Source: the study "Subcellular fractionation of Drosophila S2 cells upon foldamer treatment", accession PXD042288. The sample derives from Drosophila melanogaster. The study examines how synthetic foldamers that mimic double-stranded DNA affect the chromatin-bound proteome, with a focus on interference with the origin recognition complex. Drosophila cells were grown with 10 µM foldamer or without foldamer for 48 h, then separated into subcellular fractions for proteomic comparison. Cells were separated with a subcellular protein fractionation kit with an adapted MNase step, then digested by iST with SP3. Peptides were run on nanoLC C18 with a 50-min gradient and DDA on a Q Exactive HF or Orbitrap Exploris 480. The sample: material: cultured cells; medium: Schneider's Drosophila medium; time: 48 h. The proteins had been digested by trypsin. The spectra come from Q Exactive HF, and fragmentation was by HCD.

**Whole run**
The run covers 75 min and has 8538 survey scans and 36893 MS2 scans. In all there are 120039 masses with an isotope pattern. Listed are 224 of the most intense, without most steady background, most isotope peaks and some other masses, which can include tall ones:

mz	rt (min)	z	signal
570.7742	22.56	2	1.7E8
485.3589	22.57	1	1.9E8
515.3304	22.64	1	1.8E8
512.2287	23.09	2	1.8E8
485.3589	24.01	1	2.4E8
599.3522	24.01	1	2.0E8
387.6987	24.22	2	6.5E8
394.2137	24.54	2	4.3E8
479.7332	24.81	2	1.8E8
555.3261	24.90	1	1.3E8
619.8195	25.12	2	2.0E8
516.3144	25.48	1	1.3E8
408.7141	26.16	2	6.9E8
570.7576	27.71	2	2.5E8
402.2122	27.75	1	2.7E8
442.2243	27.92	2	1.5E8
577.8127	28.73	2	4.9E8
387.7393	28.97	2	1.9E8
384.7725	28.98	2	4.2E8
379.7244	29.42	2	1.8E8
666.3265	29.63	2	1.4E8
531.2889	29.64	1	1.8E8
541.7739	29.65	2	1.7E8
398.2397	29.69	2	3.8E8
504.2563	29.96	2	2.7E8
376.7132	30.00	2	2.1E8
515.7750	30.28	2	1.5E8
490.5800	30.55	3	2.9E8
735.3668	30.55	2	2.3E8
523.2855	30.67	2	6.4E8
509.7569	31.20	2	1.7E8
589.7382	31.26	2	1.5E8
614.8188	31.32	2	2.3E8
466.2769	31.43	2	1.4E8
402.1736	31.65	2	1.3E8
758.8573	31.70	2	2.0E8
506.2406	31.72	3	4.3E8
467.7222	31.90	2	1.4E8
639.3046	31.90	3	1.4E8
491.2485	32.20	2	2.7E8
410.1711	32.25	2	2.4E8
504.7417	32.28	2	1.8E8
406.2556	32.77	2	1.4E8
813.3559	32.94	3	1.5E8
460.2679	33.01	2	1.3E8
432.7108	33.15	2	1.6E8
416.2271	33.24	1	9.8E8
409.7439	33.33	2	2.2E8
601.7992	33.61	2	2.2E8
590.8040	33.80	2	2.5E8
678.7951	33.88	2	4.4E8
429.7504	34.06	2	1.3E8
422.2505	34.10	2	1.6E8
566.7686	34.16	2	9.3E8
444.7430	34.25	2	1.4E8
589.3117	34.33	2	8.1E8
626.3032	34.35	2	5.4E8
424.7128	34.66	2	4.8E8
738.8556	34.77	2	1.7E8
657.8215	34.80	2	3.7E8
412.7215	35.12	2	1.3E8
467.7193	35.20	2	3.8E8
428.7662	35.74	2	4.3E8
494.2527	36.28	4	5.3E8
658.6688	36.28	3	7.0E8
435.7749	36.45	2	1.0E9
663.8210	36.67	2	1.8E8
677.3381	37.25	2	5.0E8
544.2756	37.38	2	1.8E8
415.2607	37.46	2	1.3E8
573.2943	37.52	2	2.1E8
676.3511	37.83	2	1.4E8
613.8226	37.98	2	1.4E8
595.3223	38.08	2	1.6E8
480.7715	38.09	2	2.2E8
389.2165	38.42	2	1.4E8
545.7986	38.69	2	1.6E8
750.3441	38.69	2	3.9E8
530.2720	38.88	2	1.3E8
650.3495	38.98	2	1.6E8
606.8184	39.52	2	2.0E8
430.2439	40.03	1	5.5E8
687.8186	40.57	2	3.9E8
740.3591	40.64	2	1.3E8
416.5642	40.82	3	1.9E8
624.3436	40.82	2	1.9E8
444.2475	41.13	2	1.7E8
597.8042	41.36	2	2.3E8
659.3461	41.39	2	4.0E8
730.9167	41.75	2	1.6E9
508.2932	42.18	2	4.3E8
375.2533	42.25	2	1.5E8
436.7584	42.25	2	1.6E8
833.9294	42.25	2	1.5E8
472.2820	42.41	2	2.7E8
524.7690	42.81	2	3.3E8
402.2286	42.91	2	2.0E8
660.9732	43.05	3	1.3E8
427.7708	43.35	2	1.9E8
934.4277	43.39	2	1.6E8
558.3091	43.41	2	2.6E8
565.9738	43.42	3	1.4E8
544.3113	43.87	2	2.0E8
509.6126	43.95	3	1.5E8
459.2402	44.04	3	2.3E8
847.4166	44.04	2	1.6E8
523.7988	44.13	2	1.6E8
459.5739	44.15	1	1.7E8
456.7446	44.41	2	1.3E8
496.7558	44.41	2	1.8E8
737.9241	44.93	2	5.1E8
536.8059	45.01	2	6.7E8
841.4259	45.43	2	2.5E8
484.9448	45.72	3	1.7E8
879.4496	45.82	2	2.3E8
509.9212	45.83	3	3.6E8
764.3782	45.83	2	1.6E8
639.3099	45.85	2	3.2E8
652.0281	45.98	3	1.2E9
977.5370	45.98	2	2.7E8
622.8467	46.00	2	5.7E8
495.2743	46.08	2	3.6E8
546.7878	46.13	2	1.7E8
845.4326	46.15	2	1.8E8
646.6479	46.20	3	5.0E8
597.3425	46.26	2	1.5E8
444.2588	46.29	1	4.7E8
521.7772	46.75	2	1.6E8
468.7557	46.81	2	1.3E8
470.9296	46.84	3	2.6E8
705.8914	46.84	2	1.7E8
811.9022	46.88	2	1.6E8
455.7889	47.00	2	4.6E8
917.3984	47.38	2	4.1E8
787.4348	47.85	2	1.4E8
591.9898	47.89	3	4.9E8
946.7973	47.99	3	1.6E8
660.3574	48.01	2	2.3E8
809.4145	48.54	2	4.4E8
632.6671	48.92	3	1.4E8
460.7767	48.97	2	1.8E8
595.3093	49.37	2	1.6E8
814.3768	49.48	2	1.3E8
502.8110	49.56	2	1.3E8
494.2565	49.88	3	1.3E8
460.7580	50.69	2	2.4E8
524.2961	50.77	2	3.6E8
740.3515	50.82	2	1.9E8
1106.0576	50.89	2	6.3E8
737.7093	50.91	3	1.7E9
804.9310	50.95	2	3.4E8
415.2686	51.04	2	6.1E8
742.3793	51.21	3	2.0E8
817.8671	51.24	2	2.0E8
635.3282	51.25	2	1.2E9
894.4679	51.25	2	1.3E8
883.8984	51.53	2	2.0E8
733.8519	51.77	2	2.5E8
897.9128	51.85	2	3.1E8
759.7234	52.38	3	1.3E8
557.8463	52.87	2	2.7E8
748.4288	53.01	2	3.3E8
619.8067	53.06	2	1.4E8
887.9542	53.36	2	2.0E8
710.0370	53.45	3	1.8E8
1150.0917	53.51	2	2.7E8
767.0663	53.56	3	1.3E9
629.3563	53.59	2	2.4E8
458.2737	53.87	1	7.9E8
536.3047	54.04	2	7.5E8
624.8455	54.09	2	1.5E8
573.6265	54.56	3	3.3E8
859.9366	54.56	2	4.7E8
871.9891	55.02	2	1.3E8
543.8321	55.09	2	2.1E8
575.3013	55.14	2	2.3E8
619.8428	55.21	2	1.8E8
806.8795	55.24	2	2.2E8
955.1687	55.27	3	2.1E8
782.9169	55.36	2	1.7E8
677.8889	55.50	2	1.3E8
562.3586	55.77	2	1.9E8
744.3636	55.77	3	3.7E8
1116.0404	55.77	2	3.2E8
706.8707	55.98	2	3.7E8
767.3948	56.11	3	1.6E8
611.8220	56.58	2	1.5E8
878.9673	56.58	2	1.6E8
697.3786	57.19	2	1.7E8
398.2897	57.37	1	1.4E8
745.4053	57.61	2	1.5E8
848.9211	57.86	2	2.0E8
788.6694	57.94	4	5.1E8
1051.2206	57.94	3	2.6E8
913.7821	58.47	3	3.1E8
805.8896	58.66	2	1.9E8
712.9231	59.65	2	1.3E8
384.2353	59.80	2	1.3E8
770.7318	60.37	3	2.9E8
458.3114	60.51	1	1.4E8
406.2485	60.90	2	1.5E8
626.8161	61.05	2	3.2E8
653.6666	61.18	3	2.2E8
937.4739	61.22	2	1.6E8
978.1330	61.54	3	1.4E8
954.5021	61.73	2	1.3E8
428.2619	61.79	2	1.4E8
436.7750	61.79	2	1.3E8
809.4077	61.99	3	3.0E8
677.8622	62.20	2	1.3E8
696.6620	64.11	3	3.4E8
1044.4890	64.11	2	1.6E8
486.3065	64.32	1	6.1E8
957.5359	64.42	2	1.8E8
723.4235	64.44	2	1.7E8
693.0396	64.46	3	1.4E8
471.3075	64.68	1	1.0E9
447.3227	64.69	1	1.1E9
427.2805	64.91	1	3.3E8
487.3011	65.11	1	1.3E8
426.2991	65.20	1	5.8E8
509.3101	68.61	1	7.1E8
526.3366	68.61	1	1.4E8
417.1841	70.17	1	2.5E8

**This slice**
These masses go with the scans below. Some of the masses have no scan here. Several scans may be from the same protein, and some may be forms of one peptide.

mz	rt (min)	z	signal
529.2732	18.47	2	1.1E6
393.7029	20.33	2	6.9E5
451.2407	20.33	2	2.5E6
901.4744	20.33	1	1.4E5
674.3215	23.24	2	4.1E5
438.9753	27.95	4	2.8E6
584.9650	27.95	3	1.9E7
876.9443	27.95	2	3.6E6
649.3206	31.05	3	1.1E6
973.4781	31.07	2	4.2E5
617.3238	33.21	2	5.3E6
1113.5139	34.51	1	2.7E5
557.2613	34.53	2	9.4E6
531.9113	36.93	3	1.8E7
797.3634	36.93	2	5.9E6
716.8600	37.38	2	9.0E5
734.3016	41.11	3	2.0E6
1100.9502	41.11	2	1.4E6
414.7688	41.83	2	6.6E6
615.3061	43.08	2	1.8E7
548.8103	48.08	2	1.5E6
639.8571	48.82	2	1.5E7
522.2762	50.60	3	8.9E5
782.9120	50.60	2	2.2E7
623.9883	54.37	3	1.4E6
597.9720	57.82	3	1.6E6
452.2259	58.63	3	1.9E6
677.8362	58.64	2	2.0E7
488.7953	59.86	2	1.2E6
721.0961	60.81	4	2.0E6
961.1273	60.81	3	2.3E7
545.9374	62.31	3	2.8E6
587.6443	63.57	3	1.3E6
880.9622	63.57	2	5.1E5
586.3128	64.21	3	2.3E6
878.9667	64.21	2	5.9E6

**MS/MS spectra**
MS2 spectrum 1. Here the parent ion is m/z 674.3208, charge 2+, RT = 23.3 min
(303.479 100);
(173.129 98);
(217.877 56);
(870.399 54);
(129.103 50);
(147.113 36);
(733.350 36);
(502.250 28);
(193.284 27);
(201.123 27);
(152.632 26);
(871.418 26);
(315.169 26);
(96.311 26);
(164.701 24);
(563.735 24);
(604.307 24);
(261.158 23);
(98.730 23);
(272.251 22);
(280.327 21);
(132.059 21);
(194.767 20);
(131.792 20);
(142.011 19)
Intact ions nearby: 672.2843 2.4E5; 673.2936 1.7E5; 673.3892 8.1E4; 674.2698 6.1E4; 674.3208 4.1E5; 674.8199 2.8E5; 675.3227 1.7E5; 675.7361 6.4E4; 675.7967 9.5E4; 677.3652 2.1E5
Peak annotations: [(147.113, "y(1) +K"), (261.158, "y(2) +N"), (604.307, "y(5) +NQT"), (733.350, "y(6) +E"), (870.399, "y(7) +H"), (201.123, "b(2) +SL"), (315.169, "b(3) +N"), (129.103, "y(1)-H2O"), (173.129, "a(2)")]
First choice: SLNYHENQTNK, 99%
Protein: Proteasome subunit beta (Prosbeta1, Q95SA6)

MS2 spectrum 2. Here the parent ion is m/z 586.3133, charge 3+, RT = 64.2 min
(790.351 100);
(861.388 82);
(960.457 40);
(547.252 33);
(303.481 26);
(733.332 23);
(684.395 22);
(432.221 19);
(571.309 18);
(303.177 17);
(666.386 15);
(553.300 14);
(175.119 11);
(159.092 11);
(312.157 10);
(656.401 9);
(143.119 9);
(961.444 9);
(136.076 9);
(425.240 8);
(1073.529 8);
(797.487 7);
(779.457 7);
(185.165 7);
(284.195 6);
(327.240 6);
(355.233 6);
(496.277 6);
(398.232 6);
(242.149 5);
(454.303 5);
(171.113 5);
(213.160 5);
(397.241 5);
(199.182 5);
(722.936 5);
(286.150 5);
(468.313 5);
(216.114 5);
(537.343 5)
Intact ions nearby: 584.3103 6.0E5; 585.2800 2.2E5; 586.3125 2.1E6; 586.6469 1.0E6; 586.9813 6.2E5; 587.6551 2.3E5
Peak annotations: [(175.119, "y(1) +R"), (303.177, "y(2) +Q"), (432.221, "y(3) +E"), (547.252, "y(4) +D"), (733.332, "y(5) +W"), (790.351, "y(6) +G"), (861.388, "y(7) +A"), (960.457, "y(8) +V"), (1073.529, "y(9) +I"), (571.309, "b(6)"), (684.395, "b(7) +I"), (797.487, "b(8) +I"), (286.150, "y(2)-NH3"), (312.157, "b(3)-H2O"), (425.240, "b(4)-H2O"), (496.277, "b(5)-H2O"), (553.300, "b(6)-H2O"), (666.386, "b(7)-H2O"), (779.457, "b(8)-H2O"), (656.401, "a(7)"), (143.119, "internal GI-CO"), (171.113, "internal GI"), (185.165, "internal IV-CO"), (213.160, "internal IV"), (242.149, "internal LAG"), (284.195, "internal GII"), (355.233, "internal LLAG"), (159.092, "immonium W")]
First choice: ESLLAGIIVAGWDEQR, 99%
Protein: Proteasome subunit beta (Prosbeta1, Q95SA6)

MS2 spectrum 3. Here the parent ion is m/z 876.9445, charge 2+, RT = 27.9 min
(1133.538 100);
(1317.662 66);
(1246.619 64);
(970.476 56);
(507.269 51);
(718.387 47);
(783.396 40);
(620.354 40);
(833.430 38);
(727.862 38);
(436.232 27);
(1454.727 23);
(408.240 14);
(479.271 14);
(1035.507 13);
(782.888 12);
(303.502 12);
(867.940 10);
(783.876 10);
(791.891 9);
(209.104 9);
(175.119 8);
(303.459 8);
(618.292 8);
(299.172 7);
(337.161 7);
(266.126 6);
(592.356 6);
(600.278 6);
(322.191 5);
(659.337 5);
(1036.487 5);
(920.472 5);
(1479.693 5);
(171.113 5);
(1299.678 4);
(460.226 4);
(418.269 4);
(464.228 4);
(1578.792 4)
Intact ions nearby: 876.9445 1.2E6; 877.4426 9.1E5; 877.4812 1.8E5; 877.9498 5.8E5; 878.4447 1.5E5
Peak annotations: [(175.119, "y(1) +R"), (718.387, "y(8)"), (970.476, "y(10) +HD"), (1133.538, "y(11) +Y"), (1246.619, "y(12) +I"), (1317.662, "y(13) +A"), (659.337, "y(13)^2+"), (1454.727, "y(14) +H"), (727.862, "y(14)^2+"), (791.891, "y(15)^2+ +Q"), (171.113, "b(2) +AV"), (299.172, "b(3) +Q"), (436.232, "b(4) +H"), (507.269, "b(5) +A"), (620.354, "b(6) +I"), (920.472, "b(8) +YH"), (1035.507, "b(9) +D"), (1479.693, "b(15)"), (782.888, "y(15)-H2O^2+"), (408.240, "a(4)"), (479.271, "a(5)"), (592.356, "a(6)"), (867.940, "parent-H2O^2+"), (209.104, "internal HA"), (266.126, "internal QH"), (322.191, "internal HAI"), (337.161, "internal QHA")]
First choice: AVQHAIYHDGSSGGVVR, 99%
Protein: Proteasome subunit beta (Prosbeta1, Q95SA6)

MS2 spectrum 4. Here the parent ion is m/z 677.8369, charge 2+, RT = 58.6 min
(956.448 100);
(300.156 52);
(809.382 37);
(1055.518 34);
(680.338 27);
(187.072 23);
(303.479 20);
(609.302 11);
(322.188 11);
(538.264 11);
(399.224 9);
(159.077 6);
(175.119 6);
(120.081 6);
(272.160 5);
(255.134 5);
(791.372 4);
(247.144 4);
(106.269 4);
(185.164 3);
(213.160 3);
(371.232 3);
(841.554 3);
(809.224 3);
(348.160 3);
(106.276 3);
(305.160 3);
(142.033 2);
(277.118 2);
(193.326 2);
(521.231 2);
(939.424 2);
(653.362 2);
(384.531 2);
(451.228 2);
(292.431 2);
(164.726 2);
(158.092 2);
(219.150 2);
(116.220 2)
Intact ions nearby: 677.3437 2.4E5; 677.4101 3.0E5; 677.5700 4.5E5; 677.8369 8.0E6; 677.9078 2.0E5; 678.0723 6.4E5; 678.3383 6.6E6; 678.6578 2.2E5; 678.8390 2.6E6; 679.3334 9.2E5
Peak annotations: [(175.119, "y(1) +R"), (322.188, "y(2) +F"), (451.228, "y(3) +E"), (538.264, "y(4) +S"), (609.302, "y(5) +A"), (680.338, "y(6) +A"), (809.382, "y(7) +E"), (956.448, "y(8) +F"), (1055.518, "y(9) +V"), (187.072, "b(2) +DA"), (300.156, "b(3) +L"), (399.224, "b(4) +V"), (158.092, "y(1)-NH3"), (305.160, "y(2)-NH3"), (521.231, "y(4)-NH3"), (791.372, "y(7)-H2O"), (939.424, "y(8)-NH3"), (159.077, "a(2)"), (272.160, "a(3)"), (371.232, "a(4)"), (185.164, "internal LV-CO"), (213.160, "internal LV"), (219.150, "internal VF-CO"), (247.144, "internal VF"), (277.118, "internal FE"), (120.081, "immonium F")]
First choice: DALVFEAASEFR, 99%
Protein: Proteasome subunit beta (Prosbeta1, Q95SA6)

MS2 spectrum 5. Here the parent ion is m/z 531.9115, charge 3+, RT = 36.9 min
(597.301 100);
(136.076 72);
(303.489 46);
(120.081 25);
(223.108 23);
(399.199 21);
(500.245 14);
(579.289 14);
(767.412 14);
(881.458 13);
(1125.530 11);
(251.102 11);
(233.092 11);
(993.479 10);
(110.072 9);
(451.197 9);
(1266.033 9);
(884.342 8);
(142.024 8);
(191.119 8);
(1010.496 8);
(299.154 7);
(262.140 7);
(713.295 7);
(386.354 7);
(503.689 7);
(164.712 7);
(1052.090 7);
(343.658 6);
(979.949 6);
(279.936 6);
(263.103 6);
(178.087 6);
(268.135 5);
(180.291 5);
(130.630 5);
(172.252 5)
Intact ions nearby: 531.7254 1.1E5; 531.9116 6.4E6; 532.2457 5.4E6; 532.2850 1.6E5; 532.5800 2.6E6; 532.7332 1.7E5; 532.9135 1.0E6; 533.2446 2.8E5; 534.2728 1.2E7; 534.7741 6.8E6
Peak annotations: [(262.140, "y(2) +DK"), (399.199, "y(3) +H"), (500.245, "y(4) +T"), (597.301, "y(5) +P"), (299.154, "y(5)^2+"), (767.412, "y(7) +GL"), (881.458, "y(8) +N"), (1010.496, "y(9) +E"), (1125.530, "y(10) +D"), (251.102, "b(2) +YS"), (884.342, "b(8)"), (579.289, "y(5)-H2O"), (993.479, "y(9)-NH3"), (233.092, "b(2)-H2O"), (451.197, "b(4)-H2O"), (223.108, "a(2)"), (263.103, "internal FD"), (110.072, "immonium H"), (120.081, "immonium F"), (136.076, "immonium Y")]
First choice: YSAFDENGLPTHDK, 99%
Protein: Cysteine--tRNA ligase, cytoplasmic (CysRS, Q7KN90)

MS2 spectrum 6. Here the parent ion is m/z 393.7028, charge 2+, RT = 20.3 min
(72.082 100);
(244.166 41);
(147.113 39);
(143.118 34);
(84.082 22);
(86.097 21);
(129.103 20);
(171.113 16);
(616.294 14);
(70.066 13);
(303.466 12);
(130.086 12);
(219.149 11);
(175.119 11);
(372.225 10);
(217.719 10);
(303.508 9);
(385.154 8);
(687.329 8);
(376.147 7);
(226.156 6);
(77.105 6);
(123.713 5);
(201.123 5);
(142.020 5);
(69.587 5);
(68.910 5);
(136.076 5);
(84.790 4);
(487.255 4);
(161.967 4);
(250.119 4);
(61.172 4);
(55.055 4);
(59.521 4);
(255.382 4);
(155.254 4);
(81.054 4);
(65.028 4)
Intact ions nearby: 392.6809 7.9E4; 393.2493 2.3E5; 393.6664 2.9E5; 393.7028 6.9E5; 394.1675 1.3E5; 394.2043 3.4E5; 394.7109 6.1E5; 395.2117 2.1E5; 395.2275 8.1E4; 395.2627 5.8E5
Peak annotations: [(147.113, "y(1) +K"), (244.166, "y(2) +P"), (372.225, "y(4) +GA"), (487.255, "y(5) +D"), (616.294, "y(6) +E"), (687.329, "y(7) +A"), (171.113, "b(2) +VA"), (129.103, "y(1)-H2O"), (130.086, "y(1)-NH3"), (226.156, "y(2)-H2O"), (143.118, "a(2)"), (70.066, "immonium P"), (72.082, "immonium V"), (84.082, "immonium K-NH3")]
First choice: VAEDGAPK, 99%
Protein: Trailer hitch, isoform H (tral, M9PF20)

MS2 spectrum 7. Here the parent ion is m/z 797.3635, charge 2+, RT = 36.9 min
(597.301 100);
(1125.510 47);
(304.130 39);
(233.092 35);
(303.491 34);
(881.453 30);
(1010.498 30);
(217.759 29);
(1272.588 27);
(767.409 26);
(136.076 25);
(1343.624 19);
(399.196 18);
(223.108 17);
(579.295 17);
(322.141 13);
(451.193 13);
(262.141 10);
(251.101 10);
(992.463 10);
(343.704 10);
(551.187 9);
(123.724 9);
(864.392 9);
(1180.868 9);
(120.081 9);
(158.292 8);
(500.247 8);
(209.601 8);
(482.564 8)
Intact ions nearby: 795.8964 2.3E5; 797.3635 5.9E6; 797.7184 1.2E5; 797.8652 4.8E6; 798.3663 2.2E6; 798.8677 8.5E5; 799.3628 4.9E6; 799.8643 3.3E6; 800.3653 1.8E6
Same neutral mass as scan 5, at another charge and at about the same time. Recurring here: scan 5's y(2), y(3), y(4), y(5), y(7), y(8), y(9) and y(10).
Peak annotations: [(262.141, "y(2) +DK"), (399.196, "y(3) +H"), (500.247, "y(4) +T"), (597.301, "y(5) +P"), (767.409, "y(7) +GL"), (881.453, "y(8) +N"), (1010.498, "y(9) +E"), (1125.510, "y(10) +D"), (1272.588, "y(11) +F"), (1343.624, "y(12) +A"), (251.101, "b(2) +YS"), (322.141, "b(3) +A"), (579.295, "y(5)-H2O"), (233.092, "b(2)-H2O"), (304.130, "b(3)-H2O"), (451.193, "b(4)-H2O"), (223.108, "a(2)"), (120.081, "immonium F"), (136.076, "immonium Y")]
First choice: YSAFDENGLPTHDK, 99%
Protein: Cysteine--tRNA ligase, cytoplasmic (CysRS, Q7KN90)

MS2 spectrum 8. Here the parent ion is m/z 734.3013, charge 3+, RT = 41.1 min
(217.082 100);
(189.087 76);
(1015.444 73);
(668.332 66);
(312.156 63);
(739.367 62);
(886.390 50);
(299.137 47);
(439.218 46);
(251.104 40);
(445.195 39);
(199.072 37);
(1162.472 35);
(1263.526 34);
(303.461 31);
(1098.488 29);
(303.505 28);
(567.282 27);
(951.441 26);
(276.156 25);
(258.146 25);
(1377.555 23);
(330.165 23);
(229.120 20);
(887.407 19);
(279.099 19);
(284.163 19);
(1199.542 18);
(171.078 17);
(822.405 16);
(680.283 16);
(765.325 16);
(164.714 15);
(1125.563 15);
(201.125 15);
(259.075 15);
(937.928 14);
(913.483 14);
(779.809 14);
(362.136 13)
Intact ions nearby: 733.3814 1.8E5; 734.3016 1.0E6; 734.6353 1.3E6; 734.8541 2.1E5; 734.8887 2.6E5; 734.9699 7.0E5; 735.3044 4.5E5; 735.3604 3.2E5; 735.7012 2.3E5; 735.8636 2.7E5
Peak annotations: [(276.156, "y(2) +EK"), (439.218, "y(3) +Y"), (567.282, "y(4) +Q"), (668.332, "y(5) +T"), (739.367, "y(6) +A"), (886.390, "y(7) +M(ox)"), (1015.444, "y(8) +E"), (1162.472, "y(9) +M(ox)"), (1263.526, "y(10) +T"), (1377.555, "y(11) +N"), (217.082, "b(2) +DT"), (330.165, "b(3) +L"), (445.195, "b(4) +D"), (258.146, "y(2)-H2O"), (822.405, "y(7)-CH4SO"), (951.441, "y(8)-CH4SO"), (680.283, "y(11)-H2O^2+"), (199.072, "b(2)-H2O"), (312.156, "b(3)-H2O"), (189.087, "a(2)"), (201.125, "internal LD-CO"), (229.120, "internal LD"), (251.104, "internal YS"), (279.099, "internal DY")]
First choice: DTLDYSENTM(ox)EM(ox)ATQYEK, 99%
Protein: Cysteine--tRNA ligase, cytoplasmic (CysRS, Q7KN90)

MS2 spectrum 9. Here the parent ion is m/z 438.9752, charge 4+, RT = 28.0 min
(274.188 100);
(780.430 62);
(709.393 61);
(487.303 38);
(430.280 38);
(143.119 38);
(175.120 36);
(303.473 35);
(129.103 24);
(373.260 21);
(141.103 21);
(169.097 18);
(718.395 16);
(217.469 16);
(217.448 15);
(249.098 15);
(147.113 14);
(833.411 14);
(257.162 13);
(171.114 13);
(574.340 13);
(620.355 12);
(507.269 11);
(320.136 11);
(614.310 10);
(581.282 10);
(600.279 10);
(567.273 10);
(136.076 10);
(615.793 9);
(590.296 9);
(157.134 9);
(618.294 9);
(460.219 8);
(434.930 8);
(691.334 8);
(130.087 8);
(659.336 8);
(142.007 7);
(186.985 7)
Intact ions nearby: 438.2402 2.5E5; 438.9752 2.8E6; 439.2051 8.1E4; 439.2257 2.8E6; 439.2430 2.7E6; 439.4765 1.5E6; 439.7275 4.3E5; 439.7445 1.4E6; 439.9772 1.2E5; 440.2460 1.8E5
Same neutral mass as scan 3, in a different charge state and at about the same time. The peaks in common include scan 3's b(2), b(5), b(6), y(1), y(8) and y(13)^2+.
Peak annotations: [(175.120, "y(1) +R"), (274.188, "y(2) +V"), (373.260, "y(3) +V"), (430.280, "y(4) +G"), (487.303, "y(5) +G"), (574.340, "y(6) +S"), (718.395, "y(8) +GS"), (833.411, "y(9) +D"), (567.273, "y(11)^2+ +YH"), (659.336, "y(13)^2+ +AI"), (171.114, "b(2) +AV"), (507.269, "b(5) +QHA"), (620.355, "b(6) +I"), (257.162, "y(2)-NH3"), (581.282, "b(11)-H2O^2+"), (143.119, "a(2)"), (136.076, "immonium Y")]
First choice: AVQHAIYHDGSSGGVVR, 99%
Protein: Proteasome subunit beta (Prosbeta1, Q95SA6)

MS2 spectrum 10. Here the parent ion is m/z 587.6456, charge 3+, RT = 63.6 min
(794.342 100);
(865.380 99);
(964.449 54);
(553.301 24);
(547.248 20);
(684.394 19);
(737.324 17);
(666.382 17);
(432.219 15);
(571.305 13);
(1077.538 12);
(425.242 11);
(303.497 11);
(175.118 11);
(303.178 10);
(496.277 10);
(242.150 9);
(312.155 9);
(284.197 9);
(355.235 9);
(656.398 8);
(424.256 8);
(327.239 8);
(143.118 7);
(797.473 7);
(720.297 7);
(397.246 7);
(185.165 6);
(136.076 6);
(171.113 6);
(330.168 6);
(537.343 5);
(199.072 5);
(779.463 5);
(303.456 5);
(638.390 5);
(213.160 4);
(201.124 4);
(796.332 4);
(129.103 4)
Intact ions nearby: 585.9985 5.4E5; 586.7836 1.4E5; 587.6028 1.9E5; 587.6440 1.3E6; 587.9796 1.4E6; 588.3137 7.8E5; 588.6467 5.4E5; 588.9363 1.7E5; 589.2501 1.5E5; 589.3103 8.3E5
Against scan 2, this peptide measures about 4.00 Da heavier. Shared peaks include that scan's b(6), b(7), b(8), y(1), y(2), y(3) and y(4). Moved by the same mass: that scan's y(5) to 737.324, y(6) to 794.342, y(7) to 865.380, y(8) to 964.449, y(9) to 1077.538.
Peak annotations: [(175.118, "y(1) +R"), (303.178, "y(2) +Q"), (432.219, "y(3) +E"), (547.248, "y(4) +D"), (737.324, "y(5) +W(kyn)"), (794.342, "y(6) +G"), (865.380, "y(7) +A"), (964.449, "y(8) +V"), (1077.538, "y(9) +I"), (330.168, "b(3) +ESL"), (571.305, "b(6) +LAG"), (684.394, "b(7) +I"), (797.473, "b(8) +I"), (720.297, "y(5)-NH3"), (199.072, "b(2)-H2O"), (312.155, "b(3)-H2O"), (425.242, "b(4)-H2O"), (496.277, "b(5)-H2O"), (553.301, "b(6)-H2O"), (666.382, "b(7)-H2O"), (779.463, "b(8)-H2O"), (656.398, "a(7)"), (143.118, "internal GI-CO"), (171.113, "internal GI"), (185.165, "internal IV-CO"), (201.124, "internal SL"), (213.160, "internal IV"), (242.150, "internal LAG"), (284.197, "internal GII"), (355.235, "internal LLAG")]
First choice: ESLLAGIIVAGW(kyn)DEQR, 90%
Protein: Proteasome subunit beta (Prosbeta1, Q95SA6)

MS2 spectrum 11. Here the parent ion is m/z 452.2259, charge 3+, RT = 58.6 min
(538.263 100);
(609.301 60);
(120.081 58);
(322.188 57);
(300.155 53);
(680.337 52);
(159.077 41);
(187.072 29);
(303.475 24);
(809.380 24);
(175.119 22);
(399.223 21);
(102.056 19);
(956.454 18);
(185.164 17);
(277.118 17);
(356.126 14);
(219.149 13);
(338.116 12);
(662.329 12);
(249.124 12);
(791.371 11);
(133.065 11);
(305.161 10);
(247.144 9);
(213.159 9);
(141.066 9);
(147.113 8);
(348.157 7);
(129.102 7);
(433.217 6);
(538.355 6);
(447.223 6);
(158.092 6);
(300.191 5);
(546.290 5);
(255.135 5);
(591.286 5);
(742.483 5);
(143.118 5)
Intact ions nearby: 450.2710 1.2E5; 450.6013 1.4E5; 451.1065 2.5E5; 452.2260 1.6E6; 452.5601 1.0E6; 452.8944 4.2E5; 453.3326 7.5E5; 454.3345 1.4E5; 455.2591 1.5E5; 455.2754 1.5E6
The same neutral mass as scan 4, in a different charge state and at about the same time. Recurring here: scan 4's b(4), y(1), y(2), y(4), y(5), y(6), y(7) and y(8).
Peak annotations: [(175.119, "y(1) +R"), (322.188, "y(2) +F"), (538.263, "y(4) +SE"), (609.301, "y(5) +A"), (680.337, "y(6) +A"), (809.380, "y(7) +E"), (956.454, "y(8) +F"), (187.072, "b(2) +DA"), (300.155, "b(3) +L"), (399.223, "b(4) +V"), (546.290, "b(5) +F"), (158.092, "y(1)-NH3"), (305.161, "y(2)-NH3"), (433.217, "y(3)-H2O"), (591.286, "y(5)-H2O"), (662.329, "y(6)-H2O"), (791.371, "y(7)-H2O"), (159.077, "a(2)"), (185.164, "internal LV-CO"), (213.159, "internal LV"), (219.149, "internal VF-CO"), (247.144, "internal VF"), (249.124, "internal FE-CO"), (277.118, "internal FE"), (348.157, "internal FEA"), (447.223, "internal VFEA"), (102.056, "immonium E"), (120.081, "immonium F")]
First choice: DALVFEAASEFR, 99%
Protein: Proteasome subunit beta (Prosbeta1, Q95SA6)

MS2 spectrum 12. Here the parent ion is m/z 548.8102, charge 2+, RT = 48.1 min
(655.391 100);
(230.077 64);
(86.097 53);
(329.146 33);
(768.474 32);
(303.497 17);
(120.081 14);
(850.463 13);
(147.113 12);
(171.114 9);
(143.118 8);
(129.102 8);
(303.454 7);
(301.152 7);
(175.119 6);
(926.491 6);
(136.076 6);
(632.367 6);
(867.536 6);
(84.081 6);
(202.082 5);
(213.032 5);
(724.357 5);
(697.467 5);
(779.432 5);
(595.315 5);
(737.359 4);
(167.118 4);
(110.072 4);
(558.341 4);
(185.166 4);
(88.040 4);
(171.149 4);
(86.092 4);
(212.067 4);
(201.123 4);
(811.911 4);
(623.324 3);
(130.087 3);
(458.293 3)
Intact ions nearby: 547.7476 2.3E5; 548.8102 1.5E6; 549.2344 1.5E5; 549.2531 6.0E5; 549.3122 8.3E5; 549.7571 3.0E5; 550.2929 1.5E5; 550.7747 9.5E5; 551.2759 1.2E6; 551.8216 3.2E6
Peak annotations: [(175.119, "y(1) +R"), (558.341, "y(5)"), (655.391, "y(6) +P"), (768.474, "y(7) +L"), (867.536, "y(8) +V"), (230.077, "b(2) +DN"), (329.146, "b(3) +V"), (212.067, "b(2)-H2O"), (88.040, "a(1)"), (202.082, "a(2)"), (301.152, "a(3)"), (143.118, "internal LG-CO"), (171.114, "internal LG"), (86.097, "immonium L/I")]
First choice: DNVLPNLGVR, 99%
Protein: Cysteine--tRNA ligase, cytoplasmic (CysRS, Q7KN90)

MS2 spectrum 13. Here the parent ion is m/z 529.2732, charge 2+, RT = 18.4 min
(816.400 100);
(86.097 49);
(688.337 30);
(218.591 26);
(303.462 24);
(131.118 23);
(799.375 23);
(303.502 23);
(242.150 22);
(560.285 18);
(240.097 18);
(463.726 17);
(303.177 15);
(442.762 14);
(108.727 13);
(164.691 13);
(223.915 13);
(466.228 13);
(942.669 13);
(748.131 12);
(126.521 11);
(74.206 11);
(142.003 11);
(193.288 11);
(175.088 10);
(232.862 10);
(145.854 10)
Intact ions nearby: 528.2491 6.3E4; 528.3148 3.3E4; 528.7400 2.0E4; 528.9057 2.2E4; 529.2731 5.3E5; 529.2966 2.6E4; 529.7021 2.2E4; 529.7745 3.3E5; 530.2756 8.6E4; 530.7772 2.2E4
Peak annotations: [(303.177, "y(2) +QR"), (560.285, "y(4) +QE"), (688.337, "y(5) +Q"), (816.400, "y(6) +Q"), (242.150, "b(2) +LQ"), (799.375, "y(6)-NH3"), (463.726, "y(7)-H2O^2+"), (86.097, "immonium L/I")]
First choice: LQQQQEQR, 98%
Protein: Cysteine--tRNA ligase, cytoplasmic (CysRS, Q7KN90)

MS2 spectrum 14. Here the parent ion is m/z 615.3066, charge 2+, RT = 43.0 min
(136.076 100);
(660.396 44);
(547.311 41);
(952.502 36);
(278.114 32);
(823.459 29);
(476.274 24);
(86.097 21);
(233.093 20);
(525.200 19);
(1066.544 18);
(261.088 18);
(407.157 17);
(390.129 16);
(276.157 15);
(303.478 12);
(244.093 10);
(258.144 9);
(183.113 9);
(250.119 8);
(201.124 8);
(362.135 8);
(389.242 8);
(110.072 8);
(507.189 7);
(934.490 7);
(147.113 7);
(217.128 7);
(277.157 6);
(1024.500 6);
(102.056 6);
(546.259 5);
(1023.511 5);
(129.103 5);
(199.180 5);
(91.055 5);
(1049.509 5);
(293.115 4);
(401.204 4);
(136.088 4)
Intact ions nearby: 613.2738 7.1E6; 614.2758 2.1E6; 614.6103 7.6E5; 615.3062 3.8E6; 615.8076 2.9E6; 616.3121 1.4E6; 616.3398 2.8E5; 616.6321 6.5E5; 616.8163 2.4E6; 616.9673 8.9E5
Peak annotations: [(147.113, "y(1) +K"), (276.157, "y(2) +E"), (389.242, "y(3) +I"), (476.274, "y(4) +S"), (547.311, "y(5) +A"), (660.396, "y(6) +L"), (823.459, "y(7) +Y"), (952.502, "y(8) +E"), (1066.544, "y(9) +N"), (278.114, "b(2) +YN"), (407.157, "b(3) +E"), (129.103, "y(1)-H2O"), (258.144, "y(2)-H2O"), (934.490, "y(8)-H2O"), (1049.509, "y(9)-NH3"), (261.088, "b(2)-NH3"), (390.129, "b(3)-NH3"), (250.119, "a(2)"), (183.113, "internal SI-H2O"), (201.124, "internal SI"), (244.093, "internal NE"), (277.157, "internal YL"), (293.115, "internal EY"), (401.204, "internal ASIE"), (86.097, "immonium L/I"), (102.056, "immonium E"), (136.076, "immonium Y")]
First choice: YNEYLASIEK, 99%
Protein: Cysteine--tRNA ligase, cytoplasmic (CysRS, Q7KN90)

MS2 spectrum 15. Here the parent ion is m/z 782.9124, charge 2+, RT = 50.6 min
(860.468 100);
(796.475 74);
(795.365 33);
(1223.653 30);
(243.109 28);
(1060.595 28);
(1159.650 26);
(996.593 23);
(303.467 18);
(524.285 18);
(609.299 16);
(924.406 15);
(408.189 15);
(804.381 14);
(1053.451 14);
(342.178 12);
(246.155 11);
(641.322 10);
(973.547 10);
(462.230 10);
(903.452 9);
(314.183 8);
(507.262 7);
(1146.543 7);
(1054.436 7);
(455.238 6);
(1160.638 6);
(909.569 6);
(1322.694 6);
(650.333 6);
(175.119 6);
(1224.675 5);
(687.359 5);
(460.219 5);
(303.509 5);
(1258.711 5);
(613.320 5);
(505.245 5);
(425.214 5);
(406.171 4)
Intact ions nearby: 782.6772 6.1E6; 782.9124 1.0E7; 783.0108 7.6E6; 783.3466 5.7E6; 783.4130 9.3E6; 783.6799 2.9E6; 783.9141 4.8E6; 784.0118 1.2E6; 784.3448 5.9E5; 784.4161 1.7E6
Peak annotations: [(175.119, "y(1) +R"), (650.333, "y(6)"), (860.468, "y(8) +PL"), (973.547, "y(9) +I"), (1060.595, "y(10) +S"), (1223.653, "y(11) +Y"), (1322.694, "y(12) +V"), (243.109, "b(3) +GGQ"), (342.178, "b(4) +V"), (505.245, "b(5) +Y"), (796.475, "y(8)-CH4SO"), (996.593, "y(10)-CH4SO"), (1159.650, "y(11)-CH4SO"), (1258.711, "y(12)-CH4SO"), (687.359, "b(7)-H2O"), (314.183, "a(4)")]
First choice: GGQVYSIPLGGM(ox)LTR, 99%
Protein: Proteasome subunit beta (Prosbeta1, Q95SA6)
Further peaks fit a co-eluting peptide: AFVHWYVGEGM(ox)EEGEFSEAR, 3+, precursor 782.68. Ions: y(2) 246.155, b(4) 455.238, y(4) 462.230, y(5) 609.299, b(5) 641.322, y(7) 795.365, b(6) 804.381, b(7) 903.452, y(8) 924.406, y(9) 1053.451, b(10) 1146.543

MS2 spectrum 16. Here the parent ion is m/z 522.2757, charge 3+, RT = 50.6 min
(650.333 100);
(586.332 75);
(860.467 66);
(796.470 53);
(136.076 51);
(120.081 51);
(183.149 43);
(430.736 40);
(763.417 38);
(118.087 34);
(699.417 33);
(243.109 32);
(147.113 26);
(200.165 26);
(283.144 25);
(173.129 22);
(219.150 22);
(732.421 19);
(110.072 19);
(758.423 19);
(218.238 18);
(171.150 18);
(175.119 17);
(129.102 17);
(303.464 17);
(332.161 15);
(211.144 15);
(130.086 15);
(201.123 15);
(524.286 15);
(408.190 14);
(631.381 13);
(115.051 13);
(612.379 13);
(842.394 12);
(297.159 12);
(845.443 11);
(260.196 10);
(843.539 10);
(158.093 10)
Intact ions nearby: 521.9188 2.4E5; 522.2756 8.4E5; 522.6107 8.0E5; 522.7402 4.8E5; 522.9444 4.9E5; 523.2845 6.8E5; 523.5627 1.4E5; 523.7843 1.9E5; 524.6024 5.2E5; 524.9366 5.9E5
Same neutral mass as scan 15, at another charge and at about the same time. Shared peaks include that scan's b(3), y(1), y(6) and y(8).
Peak annotations: [(175.119, "y(1) +R"), (297.159, "y(5)^2+"), (650.333, "y(6) +G"), (763.417, "y(7) +L"), (860.467, "y(8) +P"), (430.736, "y(8)^2+"), (115.051, "b(2) +GG"), (243.109, "b(3) +Q"), (158.093, "y(1)-NH3"), (586.332, "y(6)-CH4SO"), (699.417, "y(7)-CH4SO"), (796.470, "y(8)-CH4SO"), (136.076, "immonium Y")]
First choice: GGQVYSIPLGGM(ox)LTR, 99%
Protein: Proteasome subunit beta (Prosbeta1, Q95SA6)

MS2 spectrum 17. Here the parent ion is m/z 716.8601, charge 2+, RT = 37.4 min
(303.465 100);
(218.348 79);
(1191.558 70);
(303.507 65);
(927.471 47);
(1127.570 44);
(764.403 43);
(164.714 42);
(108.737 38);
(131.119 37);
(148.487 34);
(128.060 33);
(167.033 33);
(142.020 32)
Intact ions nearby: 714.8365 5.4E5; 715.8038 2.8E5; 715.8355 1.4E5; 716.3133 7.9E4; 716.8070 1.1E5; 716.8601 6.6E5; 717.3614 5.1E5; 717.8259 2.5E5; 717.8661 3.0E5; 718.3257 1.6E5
Peak annotations: [(764.403, "y(7)"), (927.471, "y(8) +Y"), (1191.558, "y(10) +TY"), (1127.570, "y(10)-CH4SO")]
First choice: LQTYYGTM(ox)AQIK, 75%; alternatively another sequence or form, 25%
Protein: Conserved oligomeric Golgi complex subunit 1 (Cog1, Q9VGC3), if the peptide is right

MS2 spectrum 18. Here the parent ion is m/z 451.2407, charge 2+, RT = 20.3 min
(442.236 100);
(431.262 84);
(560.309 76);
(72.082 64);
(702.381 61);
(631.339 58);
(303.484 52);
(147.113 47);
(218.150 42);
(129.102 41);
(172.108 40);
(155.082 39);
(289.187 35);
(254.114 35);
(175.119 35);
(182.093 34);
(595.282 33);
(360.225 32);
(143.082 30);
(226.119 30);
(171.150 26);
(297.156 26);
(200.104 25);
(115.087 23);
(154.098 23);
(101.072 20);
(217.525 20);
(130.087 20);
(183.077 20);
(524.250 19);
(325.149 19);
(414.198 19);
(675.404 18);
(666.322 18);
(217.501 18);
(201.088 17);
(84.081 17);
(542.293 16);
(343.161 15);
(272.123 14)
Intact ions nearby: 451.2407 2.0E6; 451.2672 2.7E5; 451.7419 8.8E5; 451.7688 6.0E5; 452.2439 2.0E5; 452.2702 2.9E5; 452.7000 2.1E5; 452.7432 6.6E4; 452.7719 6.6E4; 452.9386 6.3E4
Peak annotations: [(147.113, "y(1) +K"), (218.150, "y(2) +A"), (289.187, "y(3) +A"), (360.225, "y(4) +A"), (431.262, "y(5) +A"), (560.309, "y(6) +E"), (631.339, "y(7) +A"), (702.381, "y(8) +A"), (200.104, "b(2) +QA"), (129.102, "y(1)-H2O"), (130.087, "y(1)-NH3"), (542.293, "y(6)-H2O"), (182.093, "b(2)-H2O"), (183.077, "b(2)-NH3"), (254.114, "b(3)-NH3"), (325.149, "b(4)-NH3"), (524.250, "b(6)-H2O"), (595.282, "b(7)-H2O"), (666.322, "b(8)-H2O"), (101.072, "a(1)"), (172.108, "a(2)"), (442.236, "parent-H2O^2+"), (115.087, "internal AA-CO"), (143.082, "internal AA"), (201.088, "internal AE"), (272.123, "internal AAE"), (343.161, "internal AAAE"), (84.081, "immonium K-NH3")]
First choice: QAAAEAAAAK, 99%
Protein: Cysteine--tRNA ligase, cytoplasmic (CysRS, Q7KN90)

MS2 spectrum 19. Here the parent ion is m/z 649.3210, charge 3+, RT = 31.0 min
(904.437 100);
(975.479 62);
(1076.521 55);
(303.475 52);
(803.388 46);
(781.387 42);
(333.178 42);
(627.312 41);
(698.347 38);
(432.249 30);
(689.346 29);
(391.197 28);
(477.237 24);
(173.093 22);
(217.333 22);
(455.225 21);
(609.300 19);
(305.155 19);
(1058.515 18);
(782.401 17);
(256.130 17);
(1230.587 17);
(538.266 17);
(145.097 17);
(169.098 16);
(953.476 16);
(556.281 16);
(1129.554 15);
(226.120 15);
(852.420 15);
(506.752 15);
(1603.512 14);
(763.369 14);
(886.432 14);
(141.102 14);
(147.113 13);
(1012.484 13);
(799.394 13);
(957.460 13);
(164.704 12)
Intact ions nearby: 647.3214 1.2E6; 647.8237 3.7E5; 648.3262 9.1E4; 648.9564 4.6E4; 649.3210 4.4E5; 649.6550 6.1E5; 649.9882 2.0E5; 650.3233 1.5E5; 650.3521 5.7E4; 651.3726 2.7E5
Peak annotations: [(147.113, "y(1) +K"), (333.178, "y(3) +GE"), (432.249, "y(4) +V"), (689.346, "y(6) +EQ"), (803.388, "y(7) +N"), (904.437, "y(8) +T"), (975.479, "y(9) +A"), (1076.521, "y(10) +T"), (169.098, "b(2) +PA"), (455.225, "b(5) +TNA"), (627.312, "b(7) +TA"), (698.347, "b(8) +A"), (799.394, "b(9) +T"), (886.432, "y(8)-H2O"), (957.460, "y(9)-H2O"), (1058.515, "y(10)-H2O"), (1129.554, "y(11)-H2O"), (1230.587, "y(12)-H2O"), (538.266, "b(6)-H2O"), (609.300, "b(7)-H2O"), (781.387, "b(9)-H2O"), (852.420, "b(10)-H2O"), (953.476, "b(11)-H2O"), (141.102, "a(2)"), (145.097, "internal AT-CO"), (173.093, "internal AT")]
First choice: PATNATAATATATNEQVGEK, 99%
Protein: Trailer hitch, isoform H (tral, M9PF20)

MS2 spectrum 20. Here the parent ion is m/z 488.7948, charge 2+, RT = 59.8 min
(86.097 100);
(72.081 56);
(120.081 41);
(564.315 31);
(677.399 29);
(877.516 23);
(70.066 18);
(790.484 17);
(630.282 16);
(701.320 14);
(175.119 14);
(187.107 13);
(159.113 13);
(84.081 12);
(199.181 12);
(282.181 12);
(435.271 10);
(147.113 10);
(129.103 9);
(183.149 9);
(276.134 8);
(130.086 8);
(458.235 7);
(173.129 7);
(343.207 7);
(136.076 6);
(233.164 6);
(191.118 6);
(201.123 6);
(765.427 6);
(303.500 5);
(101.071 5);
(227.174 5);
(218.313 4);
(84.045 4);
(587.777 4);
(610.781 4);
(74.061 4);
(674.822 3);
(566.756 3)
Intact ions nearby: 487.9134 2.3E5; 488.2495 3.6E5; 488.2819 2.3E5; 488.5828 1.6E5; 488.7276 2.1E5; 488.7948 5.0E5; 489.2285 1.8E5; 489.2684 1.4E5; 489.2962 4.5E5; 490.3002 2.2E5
Peak annotations: [(175.119, "y(1) +R"), (435.271, "y(3) +FL"), (564.315, "y(4) +E"), (677.399, "y(5) +I"), (790.484, "y(6) +L"), (877.516, "y(7) +S"), (187.107, "b(2) +VS"), (282.181, "b(3)-H2O"), (159.113, "a(2)"), (173.129, "internal SL-CO"), (199.181, "internal LI-CO"), (201.123, "internal SL"), (227.174, "internal LI"), (72.081, "immonium V"), (84.045, "immonium E-H2O"), (86.097, "immonium L/I"), (120.081, "immonium F")]
First choice: VSLIEFLR, 99%
Protein: Conserved oligomeric Golgi complex subunit 1 (Cog1, Q9VGC3)

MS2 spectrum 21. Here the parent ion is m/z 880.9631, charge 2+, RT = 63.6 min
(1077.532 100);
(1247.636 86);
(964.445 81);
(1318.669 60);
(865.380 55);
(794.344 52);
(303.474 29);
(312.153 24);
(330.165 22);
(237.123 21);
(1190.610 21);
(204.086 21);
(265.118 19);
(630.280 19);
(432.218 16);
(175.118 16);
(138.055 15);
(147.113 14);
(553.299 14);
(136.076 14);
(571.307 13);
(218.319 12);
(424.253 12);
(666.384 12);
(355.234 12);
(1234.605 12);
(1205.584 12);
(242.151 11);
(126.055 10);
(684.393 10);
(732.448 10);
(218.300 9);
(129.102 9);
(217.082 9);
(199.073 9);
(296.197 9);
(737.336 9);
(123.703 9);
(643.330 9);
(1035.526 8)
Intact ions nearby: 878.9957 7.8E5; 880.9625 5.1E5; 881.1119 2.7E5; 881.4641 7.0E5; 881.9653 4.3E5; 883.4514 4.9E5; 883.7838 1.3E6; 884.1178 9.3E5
The same neutral mass as scan 10, at another charge and at about the same time. Shared peaks include that scan's b(6), b(7), y(1), y(3), y(6), y(7), y(8) and y(9).
Peak annotations: [(175.118, "y(1) +R"), (432.218, "y(3) +EQ"), (794.344, "y(6) +GW(kyn)D"), (865.380, "y(7) +A"), (964.445, "y(8) +V"), (1077.532, "y(9) +I"), (1190.610, "y(10) +I"), (1247.636, "y(11) +G"), (1318.669, "y(12) +A"), (217.082, "b(2) +ES"), (330.165, "b(3) +L"), (571.307, "b(6) +LAG"), (684.393, "b(7) +I"), (199.073, "b(2)-H2O"), (312.153, "b(3)-H2O"), (553.299, "b(6)-H2O"), (666.384, "b(7)-H2O"), (242.151, "internal LAG"), (355.234, "internal LLAG")]
First choice: ESLLAGIIVAGW(kyn)DEQR, 85%; alternatively another sequence or form, 15%
Protein: Proteasome subunit beta (Prosbeta1, Q95SA6)

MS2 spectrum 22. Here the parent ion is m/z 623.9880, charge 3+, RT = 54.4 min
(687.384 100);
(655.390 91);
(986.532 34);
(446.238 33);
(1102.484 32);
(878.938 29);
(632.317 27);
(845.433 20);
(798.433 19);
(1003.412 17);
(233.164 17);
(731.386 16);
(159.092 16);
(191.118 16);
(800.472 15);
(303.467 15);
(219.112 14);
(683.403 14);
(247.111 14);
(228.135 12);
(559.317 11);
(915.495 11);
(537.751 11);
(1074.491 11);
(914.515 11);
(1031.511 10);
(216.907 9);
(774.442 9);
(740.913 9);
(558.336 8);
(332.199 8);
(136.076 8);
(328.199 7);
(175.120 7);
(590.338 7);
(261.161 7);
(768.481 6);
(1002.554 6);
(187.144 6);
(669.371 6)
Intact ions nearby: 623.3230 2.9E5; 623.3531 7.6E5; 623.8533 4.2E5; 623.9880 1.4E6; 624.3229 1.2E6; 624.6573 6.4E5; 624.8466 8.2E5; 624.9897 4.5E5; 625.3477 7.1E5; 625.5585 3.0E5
Compared with scan 12, this peptide measures about 773.34 Da heavier. Recurring here: scan 12's y(1), y(5), y(6) and y(7). Moved by the same mass: that scan's b(2) to 1003.412 (b(8) here), b(3) to 1102.484 (b(9) here).
Peak annotations: [(175.120, "y(1) +R"), (558.336, "y(5)"), (655.390, "y(6) +P"), (328.199, "y(6)^2+"), (768.481, "y(7) +L"), (683.403, "y(12)^2+"), (740.913, "y(13)^2+ +D"), (798.433, "y(14)^2+ +D"), (878.938, "y(15)^2+ +C[+58.0055]"), (1003.412, "b(8)"), (1102.484, "b(9) +V"), (247.111, "a(2)"), (1074.491, "a(9)")]
First choice: LC[+58.0055]DDLRDNVLPNLGVR, 90%
Protein: Cysteine--tRNA ligase, cytoplasmic (CysRS, Q7KN90)
Further peaks fit a co-eluting peptide: AFLNIPPAQFK, 2+, precursor 623.35. Ions: b(2) 219.112, b(3) 332.199, b(4) 446.238, y(6) 687.384, y(7) 800.472, y(8) 914.515

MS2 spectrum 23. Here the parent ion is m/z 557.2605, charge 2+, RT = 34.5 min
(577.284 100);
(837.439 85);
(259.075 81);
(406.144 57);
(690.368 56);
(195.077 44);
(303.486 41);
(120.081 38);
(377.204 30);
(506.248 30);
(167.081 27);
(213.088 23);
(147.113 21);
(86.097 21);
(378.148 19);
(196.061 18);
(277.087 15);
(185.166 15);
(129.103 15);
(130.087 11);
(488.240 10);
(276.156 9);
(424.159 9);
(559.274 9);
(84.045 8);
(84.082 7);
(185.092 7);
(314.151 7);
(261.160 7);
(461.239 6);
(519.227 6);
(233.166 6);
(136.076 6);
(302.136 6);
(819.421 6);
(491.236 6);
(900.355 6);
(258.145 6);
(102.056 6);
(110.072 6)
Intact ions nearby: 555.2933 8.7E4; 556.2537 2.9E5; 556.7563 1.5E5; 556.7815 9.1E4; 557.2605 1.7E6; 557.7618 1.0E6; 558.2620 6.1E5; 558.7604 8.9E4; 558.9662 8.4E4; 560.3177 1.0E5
Peak annotations: [(147.113, "y(1) +K"), (276.156, "y(2) +E"), (377.204, "y(3) +T"), (506.248, "y(4) +E"), (577.284, "y(5) +A"), (690.368, "y(6) +L"), (837.439, "y(7) +F"), (277.087, "b(2) +EM(ox)"), (424.159, "b(3) +F"), (129.103, "y(1)-H2O"), (130.087, "y(1)-NH3"), (258.145, "y(2)-H2O"), (488.240, "y(4)-H2O"), (559.274, "y(5)-H2O"), (819.421, "y(7)-H2O"), (213.088, "b(2)-CH4SO"), (259.075, "b(2)-H2O"), (406.144, "b(3)-H2O"), (519.227, "b(4)-H2O"), (102.056, "a(1)"), (233.166, "internal FL-CO"), (261.160, "internal FL"), (302.136, "internal AET"), (461.239, "internal FLAE"), (84.045, "immonium E-H2O"), (84.082, "immonium K-NH3"), (86.097, "immonium L/I"), (120.081, "immonium F")]
First choice: EM(ox)FLAETEK, 99%
Protein: Cysteine--tRNA ligase, cytoplasmic (CysRS, Q7KN90)

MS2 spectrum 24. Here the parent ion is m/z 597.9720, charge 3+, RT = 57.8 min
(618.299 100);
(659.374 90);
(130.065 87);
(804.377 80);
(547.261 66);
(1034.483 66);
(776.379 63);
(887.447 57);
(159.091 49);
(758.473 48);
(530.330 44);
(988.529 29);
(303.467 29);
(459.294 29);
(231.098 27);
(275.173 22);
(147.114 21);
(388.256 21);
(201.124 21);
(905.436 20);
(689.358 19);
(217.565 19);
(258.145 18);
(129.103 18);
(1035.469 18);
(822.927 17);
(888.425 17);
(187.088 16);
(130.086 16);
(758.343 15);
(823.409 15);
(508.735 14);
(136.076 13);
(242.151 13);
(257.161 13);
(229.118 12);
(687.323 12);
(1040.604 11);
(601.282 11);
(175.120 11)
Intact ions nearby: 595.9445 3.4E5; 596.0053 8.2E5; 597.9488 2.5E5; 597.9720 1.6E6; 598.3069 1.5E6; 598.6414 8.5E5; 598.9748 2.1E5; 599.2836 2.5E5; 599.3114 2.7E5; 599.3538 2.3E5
Peak annotations: [(147.114, "y(1) +K"), (275.173, "y(2) +Q"), (388.256, "y(3) +L"), (459.294, "y(4) +A"), (530.330, "y(5) +A"), (659.374, "y(6) +E"), (988.529, "y(9) +TEV"), (547.261, "b(4)"), (618.299, "b(5) +A"), (804.377, "b(6) +W"), (905.436, "b(7) +T"), (1034.483, "b(8) +E"), (823.409, "b(14)^2+"), (129.103, "y(1)-H2O"), (130.086, "y(1)-NH3"), (257.161, "y(2)-H2O"), (258.145, "y(2)-NH3"), (601.282, "b(5)-NH3"), (508.735, "b(8)-H2O^2+"), (201.124, "internal EV-CO"), (229.118, "internal EV"), (231.098, "internal TE"), (242.151, "internal LQ"), (159.091, "immonium W")]
First choice: RQFDAWTEVEAALQK, 99%
Protein: Cysteine--tRNA ligase, cytoplasmic (CysRS, Q7KN90)

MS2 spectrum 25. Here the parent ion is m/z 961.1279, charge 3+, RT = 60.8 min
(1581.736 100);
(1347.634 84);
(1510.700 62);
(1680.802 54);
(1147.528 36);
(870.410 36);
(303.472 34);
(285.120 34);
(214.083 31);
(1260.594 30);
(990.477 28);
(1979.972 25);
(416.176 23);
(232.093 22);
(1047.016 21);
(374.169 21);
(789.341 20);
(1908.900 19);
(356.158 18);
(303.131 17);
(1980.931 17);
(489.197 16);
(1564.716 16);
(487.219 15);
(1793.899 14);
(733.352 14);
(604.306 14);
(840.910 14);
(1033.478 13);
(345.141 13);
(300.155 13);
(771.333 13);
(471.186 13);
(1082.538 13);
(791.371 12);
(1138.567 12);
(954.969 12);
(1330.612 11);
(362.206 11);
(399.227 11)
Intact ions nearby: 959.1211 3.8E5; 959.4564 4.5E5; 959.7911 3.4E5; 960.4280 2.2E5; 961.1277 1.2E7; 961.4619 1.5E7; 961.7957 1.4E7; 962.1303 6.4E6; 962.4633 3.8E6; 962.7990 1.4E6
Compared with scan 1, the neutral mass is about 1533.73 Da heavier. Recurring here: scan 1's y(5), y(6) and y(7).
Peak annotations: [(362.206, "y(3) +TNK"), (604.306, "y(5) +NQ"), (733.352, "y(6) +E"), (870.410, "y(7) +H"), (1033.478, "y(8) +Y"), (1147.528, "y(9) +N"), (1260.594, "y(10) +L"), (1347.634, "y(11) +S"), (1510.700, "y(12) +Y"), (1581.736, "y(13) +A"), (791.371, "y(13)^2+"), (1680.802, "y(14) +V"), (840.910, "y(14)^2+"), (1793.899, "y(15) +I"), (1908.900, "y(16) +D"), (954.969, "y(16)^2+"), (1979.972, "y(17) +A"), (990.477, "y(17)^2+"), (1047.016, "y(18)^2+ +I"), (1082.538, "y(19)^2+ +A"), (232.093, "b(3) +SGS"), (303.131, "b(4) +A"), (374.169, "b(5) +A"), (489.197, "b(6) +D"), (789.341, "b(9) +TQA"), (1330.612, "y(11)-NH3"), (1564.716, "y(13)-NH3"), (214.083, "b(3)-H2O"), (285.120, "b(4)-H2O"), (356.158, "b(5)-H2O"), (471.186, "b(6)-H2O"), (771.333, "b(9)-H2O"), (300.155, "internal IAD"), (345.141, "internal DTQ"), (399.227, "internal ADIV"), (416.176, "internal ADTQ")]
First choice: SGSAADTQAIADIVAYSLNYHENQTNK, 99%
Protein: Proteasome subunit beta (Prosbeta1, Q95SA6)

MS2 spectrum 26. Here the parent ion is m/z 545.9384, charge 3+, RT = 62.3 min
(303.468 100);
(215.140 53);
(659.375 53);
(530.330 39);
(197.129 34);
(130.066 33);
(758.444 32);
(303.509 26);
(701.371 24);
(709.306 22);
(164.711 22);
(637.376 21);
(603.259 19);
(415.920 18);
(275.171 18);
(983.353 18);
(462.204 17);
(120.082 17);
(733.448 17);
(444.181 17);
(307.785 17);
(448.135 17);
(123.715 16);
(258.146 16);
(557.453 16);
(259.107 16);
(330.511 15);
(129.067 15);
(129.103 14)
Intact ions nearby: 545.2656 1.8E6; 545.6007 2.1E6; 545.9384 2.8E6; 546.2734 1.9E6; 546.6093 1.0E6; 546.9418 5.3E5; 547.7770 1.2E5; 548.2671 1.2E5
Compared with scan 24, the neutral mass is about 156.10 Da lighter. Shared peaks include that scan's y(2), y(5) and y(6). Shifted by that mass: scan 24's b(5) to 462.204 (b(4) here).
Peak annotations: [(275.171, "y(2) +QK"), (530.330, "y(5) +AAL"), (659.375, "y(6) +E"), (758.444, "y(7) +V"), (462.204, "b(4)"), (129.103, "y(1)-H2O"), (258.146, "y(2)-NH3"), (259.107, "b(2)-NH3"), (444.181, "b(4)-H2O"), (120.082, "immonium F")]
First choice: QFDAWTEVEAALQK, 90%
Protein: Cysteine--tRNA ligase, cytoplasmic (CysRS, Q7KN90)

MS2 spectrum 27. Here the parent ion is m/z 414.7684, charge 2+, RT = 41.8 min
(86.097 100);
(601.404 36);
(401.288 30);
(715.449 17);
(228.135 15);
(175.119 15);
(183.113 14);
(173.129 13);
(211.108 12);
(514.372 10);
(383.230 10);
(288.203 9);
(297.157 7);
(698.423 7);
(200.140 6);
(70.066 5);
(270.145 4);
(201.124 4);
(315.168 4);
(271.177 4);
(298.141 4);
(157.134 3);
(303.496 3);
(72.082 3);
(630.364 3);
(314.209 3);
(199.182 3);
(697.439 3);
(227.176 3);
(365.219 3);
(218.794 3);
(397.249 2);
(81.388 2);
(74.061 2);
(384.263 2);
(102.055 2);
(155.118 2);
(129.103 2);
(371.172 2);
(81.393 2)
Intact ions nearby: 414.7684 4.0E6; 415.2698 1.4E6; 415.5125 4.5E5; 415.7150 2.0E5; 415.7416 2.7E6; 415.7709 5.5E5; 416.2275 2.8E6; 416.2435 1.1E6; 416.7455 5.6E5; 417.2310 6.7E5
Peak annotations: [(175.119, "y(1) +R"), (288.203, "y(2) +L"), (401.288, "y(3) +L"), (514.372, "y(4) +L"), (601.404, "y(5) +S"), (715.449, "y(6) +N"), (228.135, "b(2) +LN"), (315.168, "b(3) +S"), (271.177, "y(2)-NH3"), (384.263, "y(3)-NH3"), (697.439, "y(6)-H2O"), (698.423, "y(6)-NH3"), (211.108, "b(2)-NH3"), (297.157, "b(3)-H2O"), (298.141, "b(3)-NH3"), (200.140, "a(2)"), (173.129, "internal SL-CO"), (183.113, "internal SL-H2O"), (199.182, "internal LL-CO"), (201.124, "internal SL"), (227.176, "internal LL"), (314.209, "internal SLL"), (86.097, "immonium L/I")]
First choice: LNSLLLR, 99%
Protein: Cysteine--tRNA ligase, cytoplasmic (CysRS, Q7KN90)

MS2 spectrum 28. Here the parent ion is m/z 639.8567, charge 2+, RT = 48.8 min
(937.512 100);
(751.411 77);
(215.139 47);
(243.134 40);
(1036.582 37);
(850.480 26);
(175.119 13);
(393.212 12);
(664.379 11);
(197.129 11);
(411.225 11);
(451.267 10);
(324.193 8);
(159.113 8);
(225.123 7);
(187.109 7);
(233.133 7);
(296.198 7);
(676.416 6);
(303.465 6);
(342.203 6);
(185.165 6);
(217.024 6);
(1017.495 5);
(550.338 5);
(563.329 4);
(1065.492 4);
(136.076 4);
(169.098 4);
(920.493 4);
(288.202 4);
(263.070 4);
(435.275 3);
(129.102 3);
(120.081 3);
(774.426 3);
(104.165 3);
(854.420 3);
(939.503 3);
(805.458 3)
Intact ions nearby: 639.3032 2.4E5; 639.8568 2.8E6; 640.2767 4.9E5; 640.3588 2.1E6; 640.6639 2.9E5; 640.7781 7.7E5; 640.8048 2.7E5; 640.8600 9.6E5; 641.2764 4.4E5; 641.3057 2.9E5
Peak annotations: [(175.119, "y(1) +R"), (288.202, "y(2) +I"), (451.267, "y(3) +Y"), (550.338, "y(4) +V"), (664.379, "y(5) +N"), (751.411, "y(6) +S"), (850.480, "y(7) +V"), (937.512, "y(8) +S"), (1036.582, "y(9) +V"), (243.134, "b(2) +EL"), (342.203, "b(3) +V"), (920.493, "y(8)-NH3"), (225.123, "b(2)-H2O"), (324.193, "b(3)-H2O"), (411.225, "b(4)-H2O"), (215.139, "a(2)"), (159.113, "internal VS-CO"), (169.098, "internal VS-H2O"), (187.109, "internal VS"), (136.076, "immonium Y")]
First choice: ELVSVSNVYIR, 99%
Protein: Cysteine--tRNA ligase, cytoplasmic (CysRS, Q7KN90)

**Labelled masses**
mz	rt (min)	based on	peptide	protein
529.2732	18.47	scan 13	LQQQQEQR	CysRS
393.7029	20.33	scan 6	VAEDGAPK	tral
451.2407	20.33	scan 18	QAAAEAAAAK	CysRS
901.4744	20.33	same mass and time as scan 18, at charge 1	QAAAEAAAAK	CysRS
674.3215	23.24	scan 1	SLNYHENQTNK	Prosbeta1
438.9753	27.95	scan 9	AVQHAIYHDGSSGGVVR	Prosbeta1
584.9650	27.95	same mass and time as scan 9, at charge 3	AVQHAIYHDGSSGGVVR	Prosbeta1
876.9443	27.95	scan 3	AVQHAIYHDGSSGGVVR	Prosbeta1
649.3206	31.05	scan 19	PATNATAATATATNEQVGEK	tral
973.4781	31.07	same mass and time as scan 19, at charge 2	PATNATAATATATNEQVGEK	tral
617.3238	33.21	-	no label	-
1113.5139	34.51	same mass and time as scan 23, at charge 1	EM(ox)FLAETEK	CysRS
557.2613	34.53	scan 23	EM(ox)FLAETEK	CysRS
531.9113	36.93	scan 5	YSAFDENGLPTHDK	CysRS
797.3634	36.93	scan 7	YSAFDENGLPTHDK	CysRS
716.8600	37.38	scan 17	LQTYYGTM(ox)AQIK (uncertain)	Cog1, if the peptide is right
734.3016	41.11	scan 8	DTLDYSENTM(ox)EM(ox)ATQYEK	CysRS
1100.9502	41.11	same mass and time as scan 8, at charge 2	DTLDYSENTM(ox)EM(ox)ATQYEK	CysRS
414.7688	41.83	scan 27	LNSLLLR	CysRS
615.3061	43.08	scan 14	YNEYLASIEK	CysRS
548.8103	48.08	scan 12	DNVLPNLGVR	CysRS
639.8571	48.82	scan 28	ELVSVSNVYIR	CysRS
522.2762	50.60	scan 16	GGQVYSIPLGGM(ox)LTR	Prosbeta1
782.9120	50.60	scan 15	GGQVYSIPLGGM(ox)LTR	Prosbeta1
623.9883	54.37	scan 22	LC[+58.0055]DDLRDNVLPNLGVR	CysRS
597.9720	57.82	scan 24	RQFDAWTEVEAALQK	CysRS
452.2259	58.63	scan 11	DALVFEAASEFR	Prosbeta1
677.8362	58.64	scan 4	DALVFEAASEFR	Prosbeta1
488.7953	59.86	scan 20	VSLIEFLR	Cog1
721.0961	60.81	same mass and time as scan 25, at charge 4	SGSAADTQAIADIVAYSLNYHENQTNK	Prosbeta1
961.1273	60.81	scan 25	SGSAADTQAIADIVAYSLNYHENQTNK	Prosbeta1
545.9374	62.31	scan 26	QFDAWTEVEAALQK	CysRS
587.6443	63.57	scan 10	ESLLAGIIVAGW(kyn)DEQR	Prosbeta1
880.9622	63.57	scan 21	ESLLAGIIVAGW(kyn)DEQR	Prosbeta1
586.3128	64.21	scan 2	ESLLAGIIVAGWDEQR	Prosbeta1
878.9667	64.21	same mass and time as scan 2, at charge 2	ESLLAGIIVAGWDEQR	Prosbeta1

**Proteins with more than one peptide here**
- Scans 1, 2, 3, 4, 9, 10, 11, 15, 16, 21 and 25: 6 peptides of Proteasome subunit beta (Prosbeta1, Q95SA6). These scans cover residues 61-99, 107-137 and 174-190 of its 224 residues.
- Scans 5, 7, 8, 12, 13, 14, 18, 22, 23, 24, 26, 27 and 28: 12 peptides of Cysteine--tRNA ligase, cytoplasmic (CysRS, Q7KN90). These scans cover residues 432-449, 472-486, 514-524, 530-536, 609-624, 666-675, 685-707 and 723-740 of its 741 residues.
- Scans 6 and 19: 2 peptides of Trailer hitch, isoform H (tral, M9PF20). These scans cover residues 432-459 of its 657 residues.